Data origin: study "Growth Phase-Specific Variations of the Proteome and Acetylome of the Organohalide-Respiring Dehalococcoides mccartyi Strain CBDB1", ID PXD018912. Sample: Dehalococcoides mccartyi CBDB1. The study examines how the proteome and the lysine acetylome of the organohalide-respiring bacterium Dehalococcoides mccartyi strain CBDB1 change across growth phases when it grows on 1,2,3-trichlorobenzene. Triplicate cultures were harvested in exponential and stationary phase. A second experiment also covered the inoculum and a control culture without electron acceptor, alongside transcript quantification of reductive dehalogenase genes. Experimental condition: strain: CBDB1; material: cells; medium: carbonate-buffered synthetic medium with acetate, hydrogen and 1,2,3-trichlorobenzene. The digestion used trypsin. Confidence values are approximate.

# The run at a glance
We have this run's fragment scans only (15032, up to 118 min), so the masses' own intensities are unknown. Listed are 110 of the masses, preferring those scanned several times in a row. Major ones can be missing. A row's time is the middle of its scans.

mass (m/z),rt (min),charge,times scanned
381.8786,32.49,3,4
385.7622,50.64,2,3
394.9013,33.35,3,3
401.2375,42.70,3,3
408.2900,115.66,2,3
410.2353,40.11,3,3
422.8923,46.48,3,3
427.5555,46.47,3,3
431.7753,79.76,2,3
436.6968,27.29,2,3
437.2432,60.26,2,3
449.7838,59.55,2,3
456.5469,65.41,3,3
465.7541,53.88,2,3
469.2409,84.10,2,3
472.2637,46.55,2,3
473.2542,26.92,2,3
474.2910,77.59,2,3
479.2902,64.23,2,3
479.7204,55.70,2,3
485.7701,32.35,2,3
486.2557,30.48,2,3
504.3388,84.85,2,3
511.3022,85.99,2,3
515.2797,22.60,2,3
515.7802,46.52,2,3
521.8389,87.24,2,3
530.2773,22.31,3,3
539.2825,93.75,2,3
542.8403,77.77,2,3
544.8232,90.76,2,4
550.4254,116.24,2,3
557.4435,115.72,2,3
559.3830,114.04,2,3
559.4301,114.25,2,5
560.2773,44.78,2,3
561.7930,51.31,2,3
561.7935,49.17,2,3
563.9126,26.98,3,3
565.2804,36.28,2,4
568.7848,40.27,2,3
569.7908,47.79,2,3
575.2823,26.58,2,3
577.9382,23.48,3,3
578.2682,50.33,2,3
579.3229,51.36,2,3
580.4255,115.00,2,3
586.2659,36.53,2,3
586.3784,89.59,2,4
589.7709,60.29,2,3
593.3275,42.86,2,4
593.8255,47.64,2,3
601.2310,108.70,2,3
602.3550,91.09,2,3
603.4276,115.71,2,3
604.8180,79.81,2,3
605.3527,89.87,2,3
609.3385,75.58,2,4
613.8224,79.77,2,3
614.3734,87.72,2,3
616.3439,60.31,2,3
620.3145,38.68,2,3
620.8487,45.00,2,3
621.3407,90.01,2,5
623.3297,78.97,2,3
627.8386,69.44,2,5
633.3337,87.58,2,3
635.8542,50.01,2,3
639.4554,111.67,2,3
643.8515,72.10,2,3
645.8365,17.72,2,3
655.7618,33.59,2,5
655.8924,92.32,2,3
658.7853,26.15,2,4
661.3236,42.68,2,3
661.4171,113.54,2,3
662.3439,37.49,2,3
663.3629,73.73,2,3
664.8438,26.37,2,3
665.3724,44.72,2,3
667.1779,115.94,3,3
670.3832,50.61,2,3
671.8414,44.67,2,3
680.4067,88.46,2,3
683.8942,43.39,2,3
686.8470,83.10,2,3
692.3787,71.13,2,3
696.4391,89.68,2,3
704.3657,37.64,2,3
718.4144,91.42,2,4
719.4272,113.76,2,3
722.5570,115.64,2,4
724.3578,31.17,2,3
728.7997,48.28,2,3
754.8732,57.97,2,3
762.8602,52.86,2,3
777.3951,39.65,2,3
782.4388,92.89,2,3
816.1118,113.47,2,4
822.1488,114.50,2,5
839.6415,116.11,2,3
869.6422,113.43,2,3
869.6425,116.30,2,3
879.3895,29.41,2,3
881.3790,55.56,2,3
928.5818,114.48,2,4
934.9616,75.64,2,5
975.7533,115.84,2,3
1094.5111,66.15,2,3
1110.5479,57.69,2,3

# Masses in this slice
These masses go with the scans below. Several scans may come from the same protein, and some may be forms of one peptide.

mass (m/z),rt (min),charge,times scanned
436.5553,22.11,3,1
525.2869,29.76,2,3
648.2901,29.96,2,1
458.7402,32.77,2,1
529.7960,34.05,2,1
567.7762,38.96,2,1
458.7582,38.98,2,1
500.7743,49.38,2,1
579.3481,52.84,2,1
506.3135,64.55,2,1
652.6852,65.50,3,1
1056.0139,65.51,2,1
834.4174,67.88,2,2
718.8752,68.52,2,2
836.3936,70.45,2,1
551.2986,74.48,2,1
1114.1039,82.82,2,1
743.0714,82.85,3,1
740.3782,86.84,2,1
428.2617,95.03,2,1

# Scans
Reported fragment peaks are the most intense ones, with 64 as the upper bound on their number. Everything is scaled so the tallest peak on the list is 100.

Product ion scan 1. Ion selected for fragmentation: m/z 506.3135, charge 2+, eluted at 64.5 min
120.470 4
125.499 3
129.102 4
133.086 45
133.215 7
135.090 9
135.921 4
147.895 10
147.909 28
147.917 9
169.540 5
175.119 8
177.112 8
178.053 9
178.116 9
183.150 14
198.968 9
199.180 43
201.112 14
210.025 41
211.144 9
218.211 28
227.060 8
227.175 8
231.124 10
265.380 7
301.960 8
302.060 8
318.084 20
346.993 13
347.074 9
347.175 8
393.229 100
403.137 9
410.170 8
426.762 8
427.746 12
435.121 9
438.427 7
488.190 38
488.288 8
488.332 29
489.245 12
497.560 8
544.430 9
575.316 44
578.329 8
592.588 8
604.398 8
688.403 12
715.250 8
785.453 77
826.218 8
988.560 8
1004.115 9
Peaks accounted for:
175.119: y1
488.288: y4
575.316: y5
688.403: y6
785.453: y7
393.229: y7 2+
227.175: b2
199.180: a2
Best candidate: LLPLSEAIR
Confidence: 0.90
From: ATP-dependent DNA helicase RecG (recG, A0A916KMX7)

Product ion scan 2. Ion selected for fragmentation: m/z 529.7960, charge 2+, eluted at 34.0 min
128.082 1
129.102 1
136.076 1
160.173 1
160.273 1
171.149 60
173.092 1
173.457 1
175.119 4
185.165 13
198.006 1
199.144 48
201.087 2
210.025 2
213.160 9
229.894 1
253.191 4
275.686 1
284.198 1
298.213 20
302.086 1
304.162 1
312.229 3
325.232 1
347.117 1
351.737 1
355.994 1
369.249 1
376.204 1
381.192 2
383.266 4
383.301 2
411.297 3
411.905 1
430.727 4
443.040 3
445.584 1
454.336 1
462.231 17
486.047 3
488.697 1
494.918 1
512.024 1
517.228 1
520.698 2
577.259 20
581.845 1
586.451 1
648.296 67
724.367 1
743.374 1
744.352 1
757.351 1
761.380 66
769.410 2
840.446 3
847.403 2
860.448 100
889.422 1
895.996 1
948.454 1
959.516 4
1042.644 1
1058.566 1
Peaks accounted for:
175.119: y1
304.162: y2
462.231: y4
577.259: y5
648.296: y6
761.380: y7
381.192: y7 2+
860.448: y8
430.727: y8 2+
959.516: y9
199.144: b2
298.213: b3
411.297: b4
743.374: y7-H2O
744.352: y7-NH3
171.149: a2
383.301: a4
173.092: internal AE-CO
185.165: internal VL-CO
201.087: internal AE
213.160: internal VL
284.198: internal VLA
312.229: internal VVL
383.266: internal VVLA
Best candidate: VVVLADSAER
Confidence: 0.99
From: ATP synthase epsilon chain (atpC, Q3ZZT6)

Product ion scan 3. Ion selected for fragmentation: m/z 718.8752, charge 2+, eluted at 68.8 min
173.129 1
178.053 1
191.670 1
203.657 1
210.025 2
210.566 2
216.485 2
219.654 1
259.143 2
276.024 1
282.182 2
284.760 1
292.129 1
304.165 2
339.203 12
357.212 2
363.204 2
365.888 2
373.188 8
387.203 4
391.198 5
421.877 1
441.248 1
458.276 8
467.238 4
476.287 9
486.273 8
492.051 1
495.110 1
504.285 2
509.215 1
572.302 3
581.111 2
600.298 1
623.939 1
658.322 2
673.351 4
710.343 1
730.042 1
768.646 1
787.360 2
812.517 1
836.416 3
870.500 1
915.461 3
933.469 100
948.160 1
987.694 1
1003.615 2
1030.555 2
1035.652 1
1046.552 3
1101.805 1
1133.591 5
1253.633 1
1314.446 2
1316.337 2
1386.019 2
Peaks accounted for:
572.302: y6
673.351: y7
836.416: y8
933.469: y9
467.238: y9 2+
1046.552: y10
1133.591: y11
304.165: b3
391.198: b4
504.285: b5
915.461: y9-H2O
373.188: b4-H2O
486.273: b5-H2O
363.204: a4
476.287: a5
292.129: internal GFS
Best candidate: VGFSIPYTGPAAEK
Confidence: 0.90
From: Branched-chain amino acid ABC transporter,periplasmic amino acid-binding protein (cbdbA897, A0A916KMI2)

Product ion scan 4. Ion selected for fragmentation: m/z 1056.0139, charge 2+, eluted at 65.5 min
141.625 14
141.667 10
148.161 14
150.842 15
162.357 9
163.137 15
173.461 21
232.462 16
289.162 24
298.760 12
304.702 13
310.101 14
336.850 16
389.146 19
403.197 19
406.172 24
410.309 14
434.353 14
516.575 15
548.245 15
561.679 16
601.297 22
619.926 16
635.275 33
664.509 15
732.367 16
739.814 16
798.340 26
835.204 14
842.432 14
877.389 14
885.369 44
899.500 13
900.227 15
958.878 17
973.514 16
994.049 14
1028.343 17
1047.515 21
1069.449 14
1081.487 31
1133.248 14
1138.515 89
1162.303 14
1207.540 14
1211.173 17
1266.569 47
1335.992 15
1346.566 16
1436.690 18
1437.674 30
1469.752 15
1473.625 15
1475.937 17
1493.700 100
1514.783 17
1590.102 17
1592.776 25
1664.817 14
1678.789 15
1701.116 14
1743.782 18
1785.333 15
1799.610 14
Peaks accounted for:
289.162: y2
548.245: y5
635.275: y6
798.340: y7
885.369: y8
1081.487: y10
1138.515: y11
1266.569: y12
1436.690: y14
1493.700: y15
1592.776: y16
732.367: b8
973.514: b10
601.297: b6-NH3
1047.515: precursor-NH3 2+
406.172: internal NGYA
Best candidate: LNGYAVGGLQGPVSYSSGDNR
Confidence: 0.99
From: Branched-chain amino acid ABC transporter,periplasmic amino acid-binding protein (cbdbA897, A0A916KMI2)

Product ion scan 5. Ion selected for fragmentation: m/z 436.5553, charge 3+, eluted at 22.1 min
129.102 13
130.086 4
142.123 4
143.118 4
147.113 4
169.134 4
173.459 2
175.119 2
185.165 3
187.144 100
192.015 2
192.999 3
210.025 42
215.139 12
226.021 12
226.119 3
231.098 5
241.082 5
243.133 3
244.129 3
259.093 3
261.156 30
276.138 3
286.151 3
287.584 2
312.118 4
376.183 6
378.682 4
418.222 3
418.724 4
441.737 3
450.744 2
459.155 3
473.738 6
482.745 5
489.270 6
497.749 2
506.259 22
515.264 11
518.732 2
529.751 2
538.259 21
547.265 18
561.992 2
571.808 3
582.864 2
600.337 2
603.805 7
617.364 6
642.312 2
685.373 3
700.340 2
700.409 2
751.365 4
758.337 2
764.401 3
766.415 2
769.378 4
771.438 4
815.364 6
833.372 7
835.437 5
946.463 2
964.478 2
Peaks accounted for:
147.113: y1
261.156: y2
376.183: y3
489.270: y4
617.364: y5
764.401: y6
835.437: y7
418.222: y7 2+
964.478: y8
482.745: y8 2+
547.265: y9 2+
603.805: y10 2+
215.139: b2
129.102: y1-H2O
130.086: y1-NH3
244.129: y2-NH3
600.337: y5-NH3
771.438: y7-CH4SO
946.463: y8-H2O
450.744: y8-CH4SO 2+
473.738: y8-H2O 2+
515.264: y9-CH4SO 2+
538.259: y9-H2O 2+
571.808: y10-CH4SO 2+
187.144: a2
231.098: internal EE-CO
241.082: internal EE-H2O
243.133: internal IE
259.093: internal EE
276.138: internal M[Oxidation]K
418.724: y7 2+ M+1
Best candidate: TIEEAM[Oxidation]KIDNK
Confidence: 0.99
From: NifU domain protein (cbdbA906, A0A916KMH8)

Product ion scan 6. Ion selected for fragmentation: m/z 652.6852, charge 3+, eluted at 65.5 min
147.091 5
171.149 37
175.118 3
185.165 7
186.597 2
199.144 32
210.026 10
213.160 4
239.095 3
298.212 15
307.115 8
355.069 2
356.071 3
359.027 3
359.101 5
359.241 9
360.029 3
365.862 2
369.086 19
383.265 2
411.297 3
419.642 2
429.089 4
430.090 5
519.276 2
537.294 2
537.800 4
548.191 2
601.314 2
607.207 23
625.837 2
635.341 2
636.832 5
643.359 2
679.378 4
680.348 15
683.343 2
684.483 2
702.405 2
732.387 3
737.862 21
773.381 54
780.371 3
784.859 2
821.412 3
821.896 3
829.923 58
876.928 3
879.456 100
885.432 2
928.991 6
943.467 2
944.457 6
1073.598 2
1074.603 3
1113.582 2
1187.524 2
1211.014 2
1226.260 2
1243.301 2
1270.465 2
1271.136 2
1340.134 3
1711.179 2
Against scan 2, this peptide measures about 897.46 Da heavier. Shared peaks include that scan's b2, b3, b4 and y1. Moved by the same mass, divided by the ion's charge: scan 2's y7 2+ to 829.923 (y15 2+ here), y8 2+ to 879.456 (y16 2+ here).
Peaks accounted for:
175.118: y1
359.241: y3
601.314: y10 2+
636.832: y11 2+
680.348: y12 2+
737.862: y13 2+
773.381: y14 2+
829.923: y15 2+
879.456: y16 2+
928.991: y17 2+
199.144: b2
298.212: b3
411.297: b4
821.412: y15-NH3 2+
171.149: a2
185.165: internal VL-CO
213.160: internal VL
383.265: internal VVLA
Best candidate: VVVLADSAERAEEIDIAR
Confidence: 0.99
From: ATP synthase epsilon chain (atpC, Q3ZZT6)

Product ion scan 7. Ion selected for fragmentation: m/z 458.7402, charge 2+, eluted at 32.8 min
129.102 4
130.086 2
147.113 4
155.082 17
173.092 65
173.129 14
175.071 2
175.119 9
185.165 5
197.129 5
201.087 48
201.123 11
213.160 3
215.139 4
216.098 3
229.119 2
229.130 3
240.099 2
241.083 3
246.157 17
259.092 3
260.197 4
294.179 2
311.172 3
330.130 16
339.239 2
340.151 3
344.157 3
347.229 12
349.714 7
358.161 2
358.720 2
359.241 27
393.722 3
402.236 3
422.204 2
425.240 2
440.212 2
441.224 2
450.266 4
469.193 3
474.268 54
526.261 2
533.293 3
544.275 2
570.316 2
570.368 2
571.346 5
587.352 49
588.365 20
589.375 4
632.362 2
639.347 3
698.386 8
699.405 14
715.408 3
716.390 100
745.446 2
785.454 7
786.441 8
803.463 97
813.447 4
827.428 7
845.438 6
Peaks accounted for:
175.119: y1
246.157: y2
359.241: y3
474.268: y4
587.352: y5
294.179: y5 2+
716.390: y6
845.438: y7
201.087: b2
330.130: b3
229.130: y2-NH3
698.386: y6-H2O
827.428: y7-H2O
173.092: a2
201.123: internal ID-CO
229.119: internal ID
241.083: internal EE-H2O
259.092: internal EE
340.151: internal EID-H2O
358.161: internal EID
Best candidate: AEEIDIAR
Confidence: 0.99
From: ATP synthase epsilon chain (atpC, Q3ZZT6)

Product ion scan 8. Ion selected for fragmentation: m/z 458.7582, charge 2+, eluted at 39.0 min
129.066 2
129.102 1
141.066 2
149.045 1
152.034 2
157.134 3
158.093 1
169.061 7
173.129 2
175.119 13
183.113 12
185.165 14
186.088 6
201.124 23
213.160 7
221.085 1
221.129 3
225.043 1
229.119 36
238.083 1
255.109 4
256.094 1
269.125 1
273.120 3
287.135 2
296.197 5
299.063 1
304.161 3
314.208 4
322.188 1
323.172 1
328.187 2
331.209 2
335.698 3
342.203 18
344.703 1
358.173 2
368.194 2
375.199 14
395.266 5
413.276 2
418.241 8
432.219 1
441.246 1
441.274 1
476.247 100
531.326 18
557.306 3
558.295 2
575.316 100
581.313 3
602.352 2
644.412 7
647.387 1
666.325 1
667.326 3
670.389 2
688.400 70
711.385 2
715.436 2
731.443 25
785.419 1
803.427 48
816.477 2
Peaks accounted for:
175.119: y1
304.161: y2
375.199: y3
476.247: y4
575.316: y5
688.400: y6
344.703: y6 2+
803.427: y7
229.119: b2
342.203: b3
441.274: b4
158.093: y1-NH3
287.135: y2-NH3
358.173: y3-NH3
557.306: y5-H2O
558.295: y5-NH3
670.389: y6-H2O
335.698: y6-H2O 2+
785.419: y7-H2O
201.124: a2
314.208: a3
413.276: a4
185.165: internal IV-CO
213.160: internal IV
328.187: internal DIV
Best candidate: LDIVTAER
Confidence: 0.99
From: ATP synthase epsilon chain (atpC, Q3ZZT6)
Another precursor seems to contribute: GQSILSGVR (2+, m/z 458.76): b2 186.088, b3 273.120, y3 331.209, y4 418.241, y5 531.326, y6 644.412, y7 731.443

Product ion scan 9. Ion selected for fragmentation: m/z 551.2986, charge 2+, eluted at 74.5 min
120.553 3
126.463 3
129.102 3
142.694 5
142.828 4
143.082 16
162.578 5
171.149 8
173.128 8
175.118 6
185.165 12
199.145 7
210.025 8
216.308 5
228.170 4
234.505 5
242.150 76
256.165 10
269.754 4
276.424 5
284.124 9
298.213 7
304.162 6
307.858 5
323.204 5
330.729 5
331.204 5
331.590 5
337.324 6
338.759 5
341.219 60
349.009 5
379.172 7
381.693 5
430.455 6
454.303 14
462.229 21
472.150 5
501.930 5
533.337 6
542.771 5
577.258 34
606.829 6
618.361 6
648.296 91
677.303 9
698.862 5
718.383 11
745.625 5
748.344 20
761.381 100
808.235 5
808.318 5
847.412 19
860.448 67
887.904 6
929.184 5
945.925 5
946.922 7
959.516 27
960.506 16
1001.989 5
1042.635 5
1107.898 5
Compared with scan 2, this peptide measures about 43.01 Da heavier. The peaks in common include that scan's y1, y2, y4, y5, y6, y7, y8 and y9. Shifted by that mass: scan 2's b2 to 242.150, b3 to 341.219, b4 to 454.303.
Peaks accounted for:
175.118: y1
304.162: y2
462.229: y4
577.258: y5
648.296: y6
761.381: y7
860.448: y8
959.516: y9
143.082: b1
242.150: b2
341.219: b3
454.303: b4
323.204: b3-H2O
171.149: internal VV-CO
199.145: internal VV
Best candidate: [Carbamyl]-VVVLADSAER
Confidence: 0.90
From: ATP synthase epsilon chain (atpC, Q3ZZT6)

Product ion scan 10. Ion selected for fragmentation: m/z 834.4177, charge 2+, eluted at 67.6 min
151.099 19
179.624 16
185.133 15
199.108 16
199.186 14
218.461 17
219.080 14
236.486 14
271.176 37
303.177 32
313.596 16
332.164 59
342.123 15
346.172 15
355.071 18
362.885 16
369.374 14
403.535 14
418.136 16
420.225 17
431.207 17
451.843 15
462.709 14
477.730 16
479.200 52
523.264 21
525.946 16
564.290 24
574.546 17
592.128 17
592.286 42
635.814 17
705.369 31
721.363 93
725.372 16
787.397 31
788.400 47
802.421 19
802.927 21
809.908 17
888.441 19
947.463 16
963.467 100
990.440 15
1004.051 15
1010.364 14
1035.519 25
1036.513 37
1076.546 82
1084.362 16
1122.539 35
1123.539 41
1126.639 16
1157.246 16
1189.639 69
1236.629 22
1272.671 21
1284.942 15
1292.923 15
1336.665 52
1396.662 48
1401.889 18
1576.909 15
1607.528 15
Peaks accounted for:
303.177: y3
523.264: y5
721.363: y7
963.467: y9
1076.546: y10
1189.639: y11
1336.665: y12
725.372: y13 2+
219.080: b2
332.164: b3
479.200: b4
592.286: b5
705.369: b6
947.463: b8
1272.671: y12-CH4SO
564.290: a5
802.421: precursor-CH4SO 2+
199.108: internal PT
802.927: precursor-CH4SO 2+ M+1
Best candidate: M[Oxidation]ALM[Oxidation]ILQNPTGYGAR
Confidence: 0.99
From: Branched-chain amino acid ABC transporter,periplasmic amino acid-binding protein (cbdbA897, A0A916KMI2)

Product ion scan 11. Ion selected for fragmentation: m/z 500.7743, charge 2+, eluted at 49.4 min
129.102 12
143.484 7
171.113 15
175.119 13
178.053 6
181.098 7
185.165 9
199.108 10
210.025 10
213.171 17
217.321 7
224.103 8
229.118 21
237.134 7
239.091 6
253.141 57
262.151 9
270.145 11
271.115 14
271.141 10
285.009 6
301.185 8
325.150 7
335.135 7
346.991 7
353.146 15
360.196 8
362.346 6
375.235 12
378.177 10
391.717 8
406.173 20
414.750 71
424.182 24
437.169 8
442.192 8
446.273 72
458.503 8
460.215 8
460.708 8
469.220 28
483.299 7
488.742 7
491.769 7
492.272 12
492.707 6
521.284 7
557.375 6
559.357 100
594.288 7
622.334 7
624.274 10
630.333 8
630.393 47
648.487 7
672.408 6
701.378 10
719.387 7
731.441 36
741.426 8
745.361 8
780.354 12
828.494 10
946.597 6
Peaks accounted for:
175.119: y1
262.151: y2
375.235: y3
446.273: y4
559.357: y5
630.393: y6
731.441: y7
828.494: y8
414.750: y8 2+
442.192: b5
353.146: b4-H2O
424.182: b5-H2O
491.769: precursor-H2O 2+
171.113: internal PT-CO
181.098: internal PT-H2O
199.108: internal PT
270.145: internal PTA
Best candidate: DGPTAIALSR
Confidence: 0.99
From: Transketolase (tkt, A0AB38ZAS5)

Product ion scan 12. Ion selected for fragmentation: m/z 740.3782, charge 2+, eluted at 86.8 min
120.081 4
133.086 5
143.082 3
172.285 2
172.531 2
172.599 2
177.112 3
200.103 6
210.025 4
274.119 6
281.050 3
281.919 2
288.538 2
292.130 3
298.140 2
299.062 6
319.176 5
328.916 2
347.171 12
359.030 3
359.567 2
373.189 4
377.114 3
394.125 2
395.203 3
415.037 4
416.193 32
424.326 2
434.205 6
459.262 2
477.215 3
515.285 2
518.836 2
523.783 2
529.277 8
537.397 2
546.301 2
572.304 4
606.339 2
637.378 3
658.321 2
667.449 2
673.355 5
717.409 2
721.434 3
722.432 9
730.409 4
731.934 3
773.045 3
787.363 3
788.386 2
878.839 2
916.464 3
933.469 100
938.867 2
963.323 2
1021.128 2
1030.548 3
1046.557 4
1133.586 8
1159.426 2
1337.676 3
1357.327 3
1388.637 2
Against scan 3, this peptide measures about 43.01 Da heavier. The peaks in common include scan 3's y6, y7, y9, y10 and y11. Shifted by that mass: that scan's b3 to 347.171, b4 to 434.205.
Peaks accounted for:
515.285: y5
572.304: y6
673.355: y7
933.469: y9
1046.557: y10
523.783: y10 2+
1133.586: y11
1337.676: y13
143.082: b1
200.103: b2
347.171: b3
434.205: b4
416.193: b4-H2O
529.277: b5-H2O
319.176: a3
274.119: internal GFS-H2O
292.130: internal GFS
120.081: Imm-F
Best candidate: [Carbamyl]-VGFSIPYTGPAAEK
Confidence: 0.90
From: Branched-chain amino acid ABC transporter,periplasmic amino acid-binding protein (cbdbA897, A0A916KMI2)

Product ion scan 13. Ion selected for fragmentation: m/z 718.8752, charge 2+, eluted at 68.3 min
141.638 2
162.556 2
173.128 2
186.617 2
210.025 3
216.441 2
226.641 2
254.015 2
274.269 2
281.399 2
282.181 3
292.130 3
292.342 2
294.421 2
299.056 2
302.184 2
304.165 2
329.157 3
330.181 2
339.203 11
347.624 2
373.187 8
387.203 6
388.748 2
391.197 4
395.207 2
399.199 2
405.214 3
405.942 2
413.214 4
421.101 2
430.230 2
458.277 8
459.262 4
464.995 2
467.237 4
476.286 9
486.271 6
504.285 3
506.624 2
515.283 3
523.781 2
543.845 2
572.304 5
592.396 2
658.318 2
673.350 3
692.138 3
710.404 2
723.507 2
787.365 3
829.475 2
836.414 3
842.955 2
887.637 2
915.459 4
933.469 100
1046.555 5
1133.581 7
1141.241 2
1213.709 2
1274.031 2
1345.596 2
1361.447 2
Same precursor as scan 3. Recurring here: scan 3's b5, y6, y7, y8, y9, y9 2+, y10 and y11.
Peaks accounted for:
515.283: y5
572.304: y6
673.350: y7
836.414: y8
933.469: y9
467.237: y9 2+
1046.555: y10
523.781: y10 2+
1133.581: y11
304.165: b3
391.197: b4
504.285: b5
915.459: y9-H2O
373.187: b4-H2O
486.271: b5-H2O
476.286: a5
292.130: internal GFS
405.214: internal GFSI
Best candidate: VGFSIPYTGPAAEK
Confidence: 0.99
From: Branched-chain amino acid ABC transporter,periplasmic amino acid-binding protein (cbdbA897, A0A916KMI2)

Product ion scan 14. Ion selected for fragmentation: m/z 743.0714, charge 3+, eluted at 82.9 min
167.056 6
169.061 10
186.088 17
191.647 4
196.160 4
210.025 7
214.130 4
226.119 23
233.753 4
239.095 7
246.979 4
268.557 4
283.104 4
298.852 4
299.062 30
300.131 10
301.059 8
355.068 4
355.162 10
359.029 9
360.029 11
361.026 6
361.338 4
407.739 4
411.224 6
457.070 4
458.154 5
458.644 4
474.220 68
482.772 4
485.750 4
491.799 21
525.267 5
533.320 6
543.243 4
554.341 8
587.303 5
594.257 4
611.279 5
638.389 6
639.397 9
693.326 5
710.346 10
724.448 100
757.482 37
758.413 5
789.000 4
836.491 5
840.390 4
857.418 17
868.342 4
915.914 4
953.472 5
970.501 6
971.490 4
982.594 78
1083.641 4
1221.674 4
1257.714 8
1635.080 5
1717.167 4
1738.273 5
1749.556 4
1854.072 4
Peaks accounted for:
757.482: y7
982.594: y9
491.799: y9 2+
1083.641: y10
1257.714: y12
186.088: b2
300.131: b3
611.279: b6
710.346: b7
857.418: b8
970.501: b9
533.320: y10-H2O 2+
169.061: b2-NH3
283.104: b3-NH3
594.257: b6-NH3
693.326: b7-NH3
840.390: b8-NH3
953.472: b9-NH3
411.224: internal PDVV
Best candidate: GQNPDVVFISSTPQPTSVIIK
Confidence: 0.90
From: Branched-chain amino acid ABC transporter,periplasmic amino acid-binding protein (cbdbA897, A0A916KMI2)

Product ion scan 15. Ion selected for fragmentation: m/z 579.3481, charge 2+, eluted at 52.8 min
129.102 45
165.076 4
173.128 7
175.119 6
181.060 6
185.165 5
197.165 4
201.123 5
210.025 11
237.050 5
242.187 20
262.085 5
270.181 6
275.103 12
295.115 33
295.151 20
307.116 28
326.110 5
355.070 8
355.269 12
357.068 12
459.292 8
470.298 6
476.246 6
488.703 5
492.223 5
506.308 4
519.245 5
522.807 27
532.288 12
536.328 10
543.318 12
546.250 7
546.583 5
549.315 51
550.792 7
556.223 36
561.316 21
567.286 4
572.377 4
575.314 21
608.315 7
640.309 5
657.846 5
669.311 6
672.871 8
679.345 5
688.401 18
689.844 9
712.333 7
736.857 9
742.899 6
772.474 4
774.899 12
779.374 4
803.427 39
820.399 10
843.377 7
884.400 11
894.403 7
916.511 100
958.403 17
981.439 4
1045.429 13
Relative to scan 8, this peptide measures about 241.18 Da heavier. Recurring here: that scan's y1, y4, y5, y6 and y7. Moved by the same mass: that scan's b2 to 470.298 (b4 here).
Peaks accounted for:
175.119: y1
476.246: y4
575.314: y5
688.401: y6
803.427: y7
916.511: y8
522.807: y9 2+
242.187: b2
355.269: b3
470.298: b4
Best candidate: LKLDIVTAER
Confidence: 0.99
From: ATP synthase epsilon chain (atpC, Q3ZZT6)

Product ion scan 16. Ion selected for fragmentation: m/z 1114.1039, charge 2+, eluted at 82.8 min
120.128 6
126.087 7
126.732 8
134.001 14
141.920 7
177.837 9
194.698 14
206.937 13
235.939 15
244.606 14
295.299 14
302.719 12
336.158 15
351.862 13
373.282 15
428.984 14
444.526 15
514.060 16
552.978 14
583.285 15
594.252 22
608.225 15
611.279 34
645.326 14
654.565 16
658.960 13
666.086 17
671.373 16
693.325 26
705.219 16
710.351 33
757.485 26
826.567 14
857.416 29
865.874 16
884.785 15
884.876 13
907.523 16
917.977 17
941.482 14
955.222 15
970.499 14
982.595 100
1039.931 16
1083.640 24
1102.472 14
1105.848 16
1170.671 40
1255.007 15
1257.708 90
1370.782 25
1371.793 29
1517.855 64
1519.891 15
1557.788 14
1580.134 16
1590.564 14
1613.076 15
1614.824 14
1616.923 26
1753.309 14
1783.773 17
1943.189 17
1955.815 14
Same neutral mass as scan 14, in a different charge state and at about the same time. The peaks in common include that scan's b6, b7, b8, b9, y7, y9, y10 and y12.
Peaks accounted for:
373.282: y3
757.485: y7
982.595: y9
1083.640: y10
1170.671: y11
1257.708: y12
1370.782: y13
1517.855: y14
1616.923: y15
611.279: b6
710.351: b7
857.416: b8
970.499: b9
594.252: b6-NH3
693.325: b7-NH3
583.285: a6
671.373: internal PDVVFI
1371.793: y13 M+1
Best candidate: GQNPDVVFISSTPQPTSVIIK
Confidence: 0.90
From: Branched-chain amino acid ABC transporter,periplasmic amino acid-binding protein (cbdbA897, A0A916KMI2)

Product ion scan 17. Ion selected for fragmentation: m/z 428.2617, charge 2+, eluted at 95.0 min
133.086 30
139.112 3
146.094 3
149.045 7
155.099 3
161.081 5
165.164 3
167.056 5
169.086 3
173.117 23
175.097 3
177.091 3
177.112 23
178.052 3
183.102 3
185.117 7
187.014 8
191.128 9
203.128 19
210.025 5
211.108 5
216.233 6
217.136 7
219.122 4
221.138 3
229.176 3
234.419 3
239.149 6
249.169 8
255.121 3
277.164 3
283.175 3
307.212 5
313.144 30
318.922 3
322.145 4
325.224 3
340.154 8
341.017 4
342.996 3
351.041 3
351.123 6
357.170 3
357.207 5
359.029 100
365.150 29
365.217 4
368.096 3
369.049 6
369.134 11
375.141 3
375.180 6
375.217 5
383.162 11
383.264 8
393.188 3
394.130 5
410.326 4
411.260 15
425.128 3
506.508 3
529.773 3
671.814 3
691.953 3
Peaks accounted for: no assignments
Best candidate: no confident match

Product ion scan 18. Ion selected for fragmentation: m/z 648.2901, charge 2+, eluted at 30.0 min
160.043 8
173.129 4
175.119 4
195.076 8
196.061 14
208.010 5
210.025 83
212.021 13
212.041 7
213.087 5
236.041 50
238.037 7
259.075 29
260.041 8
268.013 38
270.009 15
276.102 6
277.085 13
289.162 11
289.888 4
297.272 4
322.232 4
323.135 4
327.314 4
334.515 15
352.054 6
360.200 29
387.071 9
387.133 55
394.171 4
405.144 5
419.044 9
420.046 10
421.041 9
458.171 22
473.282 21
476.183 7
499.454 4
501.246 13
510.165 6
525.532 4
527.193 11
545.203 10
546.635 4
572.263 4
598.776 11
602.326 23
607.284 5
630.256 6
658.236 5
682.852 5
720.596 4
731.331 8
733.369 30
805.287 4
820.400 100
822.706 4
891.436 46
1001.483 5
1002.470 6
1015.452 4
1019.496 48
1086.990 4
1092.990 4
Peaks accounted for:
175.119: y1
289.162: y2
360.200: y3
473.282: y4
602.326: y5
733.369: y6
820.400: y7
891.436: y8
1019.496: y9
277.085: b2
405.144: b3
476.183: b4
1001.483: y9-H2O
1002.470: y9-NH3
501.246: y9-H2O 2+
213.087: b2-CH4SO
259.075: b2-H2O
387.133: b3-H2O
458.171: b4-H2O
545.203: b5-H2O
630.256: b6-CH4SO
805.287: b7-H2O
276.102: internal M[Oxidation]Q
Best candidate: EM[Oxidation]QASMEIANR
Confidence: 0.99
From: Branched-chain amino acid ABC transporter,periplasmic amino acid-binding protein (cbdbA897, A0A916KMI2)

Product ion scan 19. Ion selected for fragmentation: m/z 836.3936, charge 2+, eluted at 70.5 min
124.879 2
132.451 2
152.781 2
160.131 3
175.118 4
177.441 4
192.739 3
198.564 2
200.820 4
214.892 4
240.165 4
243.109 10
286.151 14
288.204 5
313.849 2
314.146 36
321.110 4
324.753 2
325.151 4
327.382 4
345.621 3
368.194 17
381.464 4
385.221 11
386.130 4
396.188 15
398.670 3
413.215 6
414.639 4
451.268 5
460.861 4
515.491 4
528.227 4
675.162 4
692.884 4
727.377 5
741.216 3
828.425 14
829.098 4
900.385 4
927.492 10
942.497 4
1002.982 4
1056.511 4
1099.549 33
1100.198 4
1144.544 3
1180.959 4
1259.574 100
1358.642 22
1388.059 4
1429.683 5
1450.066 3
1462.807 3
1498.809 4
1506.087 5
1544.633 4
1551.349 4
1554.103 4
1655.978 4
Peaks accounted for:
175.118: y1
288.204: y2
451.268: y3
727.377: y5
828.425: y6
927.492: y7
1099.549: y9
1259.574: y10
1358.642: y11
1429.683: y12
243.109: b3
314.146: b4
413.215: b5
396.188: b5-NH3
286.151: a4
385.221: a5
Best candidate: AGNAVC[Carbamidomethyl]GDVTEFYIR
Confidence: 0.99
From: NifU domain protein (cbdbA906, A0A916KMH8)

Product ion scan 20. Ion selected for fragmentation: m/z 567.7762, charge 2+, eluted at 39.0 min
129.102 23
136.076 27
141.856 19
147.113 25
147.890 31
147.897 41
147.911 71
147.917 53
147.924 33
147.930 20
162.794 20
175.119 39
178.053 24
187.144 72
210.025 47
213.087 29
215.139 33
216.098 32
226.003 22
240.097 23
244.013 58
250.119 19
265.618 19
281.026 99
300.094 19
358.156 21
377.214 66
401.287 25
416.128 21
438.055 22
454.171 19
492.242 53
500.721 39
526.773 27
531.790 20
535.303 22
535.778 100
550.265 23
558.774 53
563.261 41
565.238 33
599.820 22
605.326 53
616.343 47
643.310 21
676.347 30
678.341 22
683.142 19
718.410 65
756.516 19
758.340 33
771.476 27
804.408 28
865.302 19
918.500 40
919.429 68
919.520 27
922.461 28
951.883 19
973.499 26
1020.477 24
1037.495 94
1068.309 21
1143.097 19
Peaks accounted for: no assignments
Best candidate: no peptide assigned

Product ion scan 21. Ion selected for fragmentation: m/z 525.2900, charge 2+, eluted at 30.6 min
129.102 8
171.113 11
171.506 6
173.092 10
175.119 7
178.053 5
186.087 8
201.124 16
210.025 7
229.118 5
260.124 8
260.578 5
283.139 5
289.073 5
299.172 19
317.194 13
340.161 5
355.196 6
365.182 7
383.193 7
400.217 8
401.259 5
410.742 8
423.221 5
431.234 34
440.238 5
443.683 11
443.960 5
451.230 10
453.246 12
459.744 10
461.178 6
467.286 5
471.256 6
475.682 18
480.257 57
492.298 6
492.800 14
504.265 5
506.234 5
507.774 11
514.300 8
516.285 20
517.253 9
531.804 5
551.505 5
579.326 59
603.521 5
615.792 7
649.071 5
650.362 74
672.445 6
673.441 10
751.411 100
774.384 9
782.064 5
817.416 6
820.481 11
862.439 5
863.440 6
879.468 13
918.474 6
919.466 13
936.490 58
Peaks accounted for:
175.119: y1
317.194: y3
480.257: y4
579.326: y5
650.362: y6
751.411: y7
879.468: y8
440.238: y8 2+
936.490: y9
171.113: b2
299.172: b3
400.217: b4
471.256: b5
862.439: y8-NH3
431.234: y8-H2O 2+
918.474: y9-H2O
919.466: y9-NH3
459.744: y9-H2O 2+
383.193: b4-NH3
453.246: b5-H2O
516.285: precursor-H2O 2+
173.092: internal TA
186.087: internal GQ
Best candidate: LGQTAVYAAR
Confidence: 0.99
From: Epoxyqueuosine reductase QueH (queH, A0A916NZ25)

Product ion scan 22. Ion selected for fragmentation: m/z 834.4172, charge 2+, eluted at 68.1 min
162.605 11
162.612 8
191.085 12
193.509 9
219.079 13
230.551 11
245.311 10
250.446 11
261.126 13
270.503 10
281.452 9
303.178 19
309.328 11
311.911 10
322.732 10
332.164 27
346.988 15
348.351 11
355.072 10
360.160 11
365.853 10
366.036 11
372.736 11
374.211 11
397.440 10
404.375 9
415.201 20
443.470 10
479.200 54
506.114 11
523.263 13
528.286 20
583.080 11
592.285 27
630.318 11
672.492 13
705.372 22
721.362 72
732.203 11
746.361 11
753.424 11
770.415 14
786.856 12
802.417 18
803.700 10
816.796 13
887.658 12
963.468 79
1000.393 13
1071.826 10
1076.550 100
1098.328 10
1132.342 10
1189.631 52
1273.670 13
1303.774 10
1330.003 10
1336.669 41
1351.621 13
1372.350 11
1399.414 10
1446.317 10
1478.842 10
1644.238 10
The same precursor as scan 10. The peaks in common include scan 10's b6, y3, y5, y7, y9, y10, y11 and y12.
Peaks accounted for:
303.178: y3
523.263: y5
721.362: y7
963.468: y9
1076.550: y10
1189.631: y11
1336.669: y12
219.079: b2
332.164: b3
479.200: b4
592.285: b5
705.372: b6
415.201: b4-CH4SO
528.286: b5-CH4SO
191.085: a2
802.417: precursor-CH4SO 2+
261.126: internal LM[Oxidation]
374.211: internal LM[Oxidation]I
Best candidate: M[Oxidation]ALM[Oxidation]ILQNPTGYGAR
Confidence: 0.99
From: Branched-chain amino acid ABC transporter,periplasmic amino acid-binding protein (cbdbA897, A0A916KMI2)

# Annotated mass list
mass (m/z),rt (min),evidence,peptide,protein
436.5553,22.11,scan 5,TIEEAM[Oxidation]KIDNK,cbdbA906
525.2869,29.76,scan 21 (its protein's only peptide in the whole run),LGQTAVYAAR,queH (rests on one peptide)
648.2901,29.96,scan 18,EM[Oxidation]QASMEIANR,cbdbA897
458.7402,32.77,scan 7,AEEIDIAR,atpC
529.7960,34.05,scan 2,VVVLADSAER,atpC
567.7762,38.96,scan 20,unassigned,-
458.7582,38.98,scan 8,LDIVTAER,atpC
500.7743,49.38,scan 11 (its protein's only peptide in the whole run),DGPTAIALSR,tkt (rests on one peptide)
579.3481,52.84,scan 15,LKLDIVTAER,atpC
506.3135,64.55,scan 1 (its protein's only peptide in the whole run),LLPLSEAIR,recG (rests on one peptide)
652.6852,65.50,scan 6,VVVLADSAERAEEIDIAR,atpC
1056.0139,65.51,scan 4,LNGYAVGGLQGPVSYSSGDNR,cbdbA897
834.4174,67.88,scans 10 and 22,M[Oxidation]ALM[Oxidation]ILQNPTGYGAR,cbdbA897
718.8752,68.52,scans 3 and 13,VGFSIPYTGPAAEK,cbdbA897
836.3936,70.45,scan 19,AGNAVC[Carbamidomethyl]GDVTEFYIR,cbdbA906
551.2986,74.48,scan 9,[Carbamyl]-VVVLADSAER,atpC
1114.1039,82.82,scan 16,GQNPDVVFISSTPQPTSVIIK,cbdbA897
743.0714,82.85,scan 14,GQNPDVVFISSTPQPTSVIIK,cbdbA897
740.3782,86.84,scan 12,[Carbamyl]-VGFSIPYTGPAAEK,cbdbA897
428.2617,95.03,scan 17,unassigned,-

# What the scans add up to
- Scans 2, 6, 7, 8, 9 and 15: 5 peptides of ATP synthase epsilon chain (atpC, Q3ZZT6). These scans cover residues 4-13 and 75-92 of its 140 residues.
- Scans 3, 4, 10, 12, 13, 14, 16, 18 and 22: 5 peptides of Branched-chain amino acid ABC transporter,periplasmic amino acid-binding protein (cbdbA897, A0A916KMI2). These scans cover residues 52-65, 128-138, 190-204, 240-260 and 373-393 of its 430 residues.
- Scans 5 and 19: 2 peptides of NifU domain protein (cbdbA906, A0A916KMH8). These scans cover residues 30-44 and 78-88 of its 127 residues.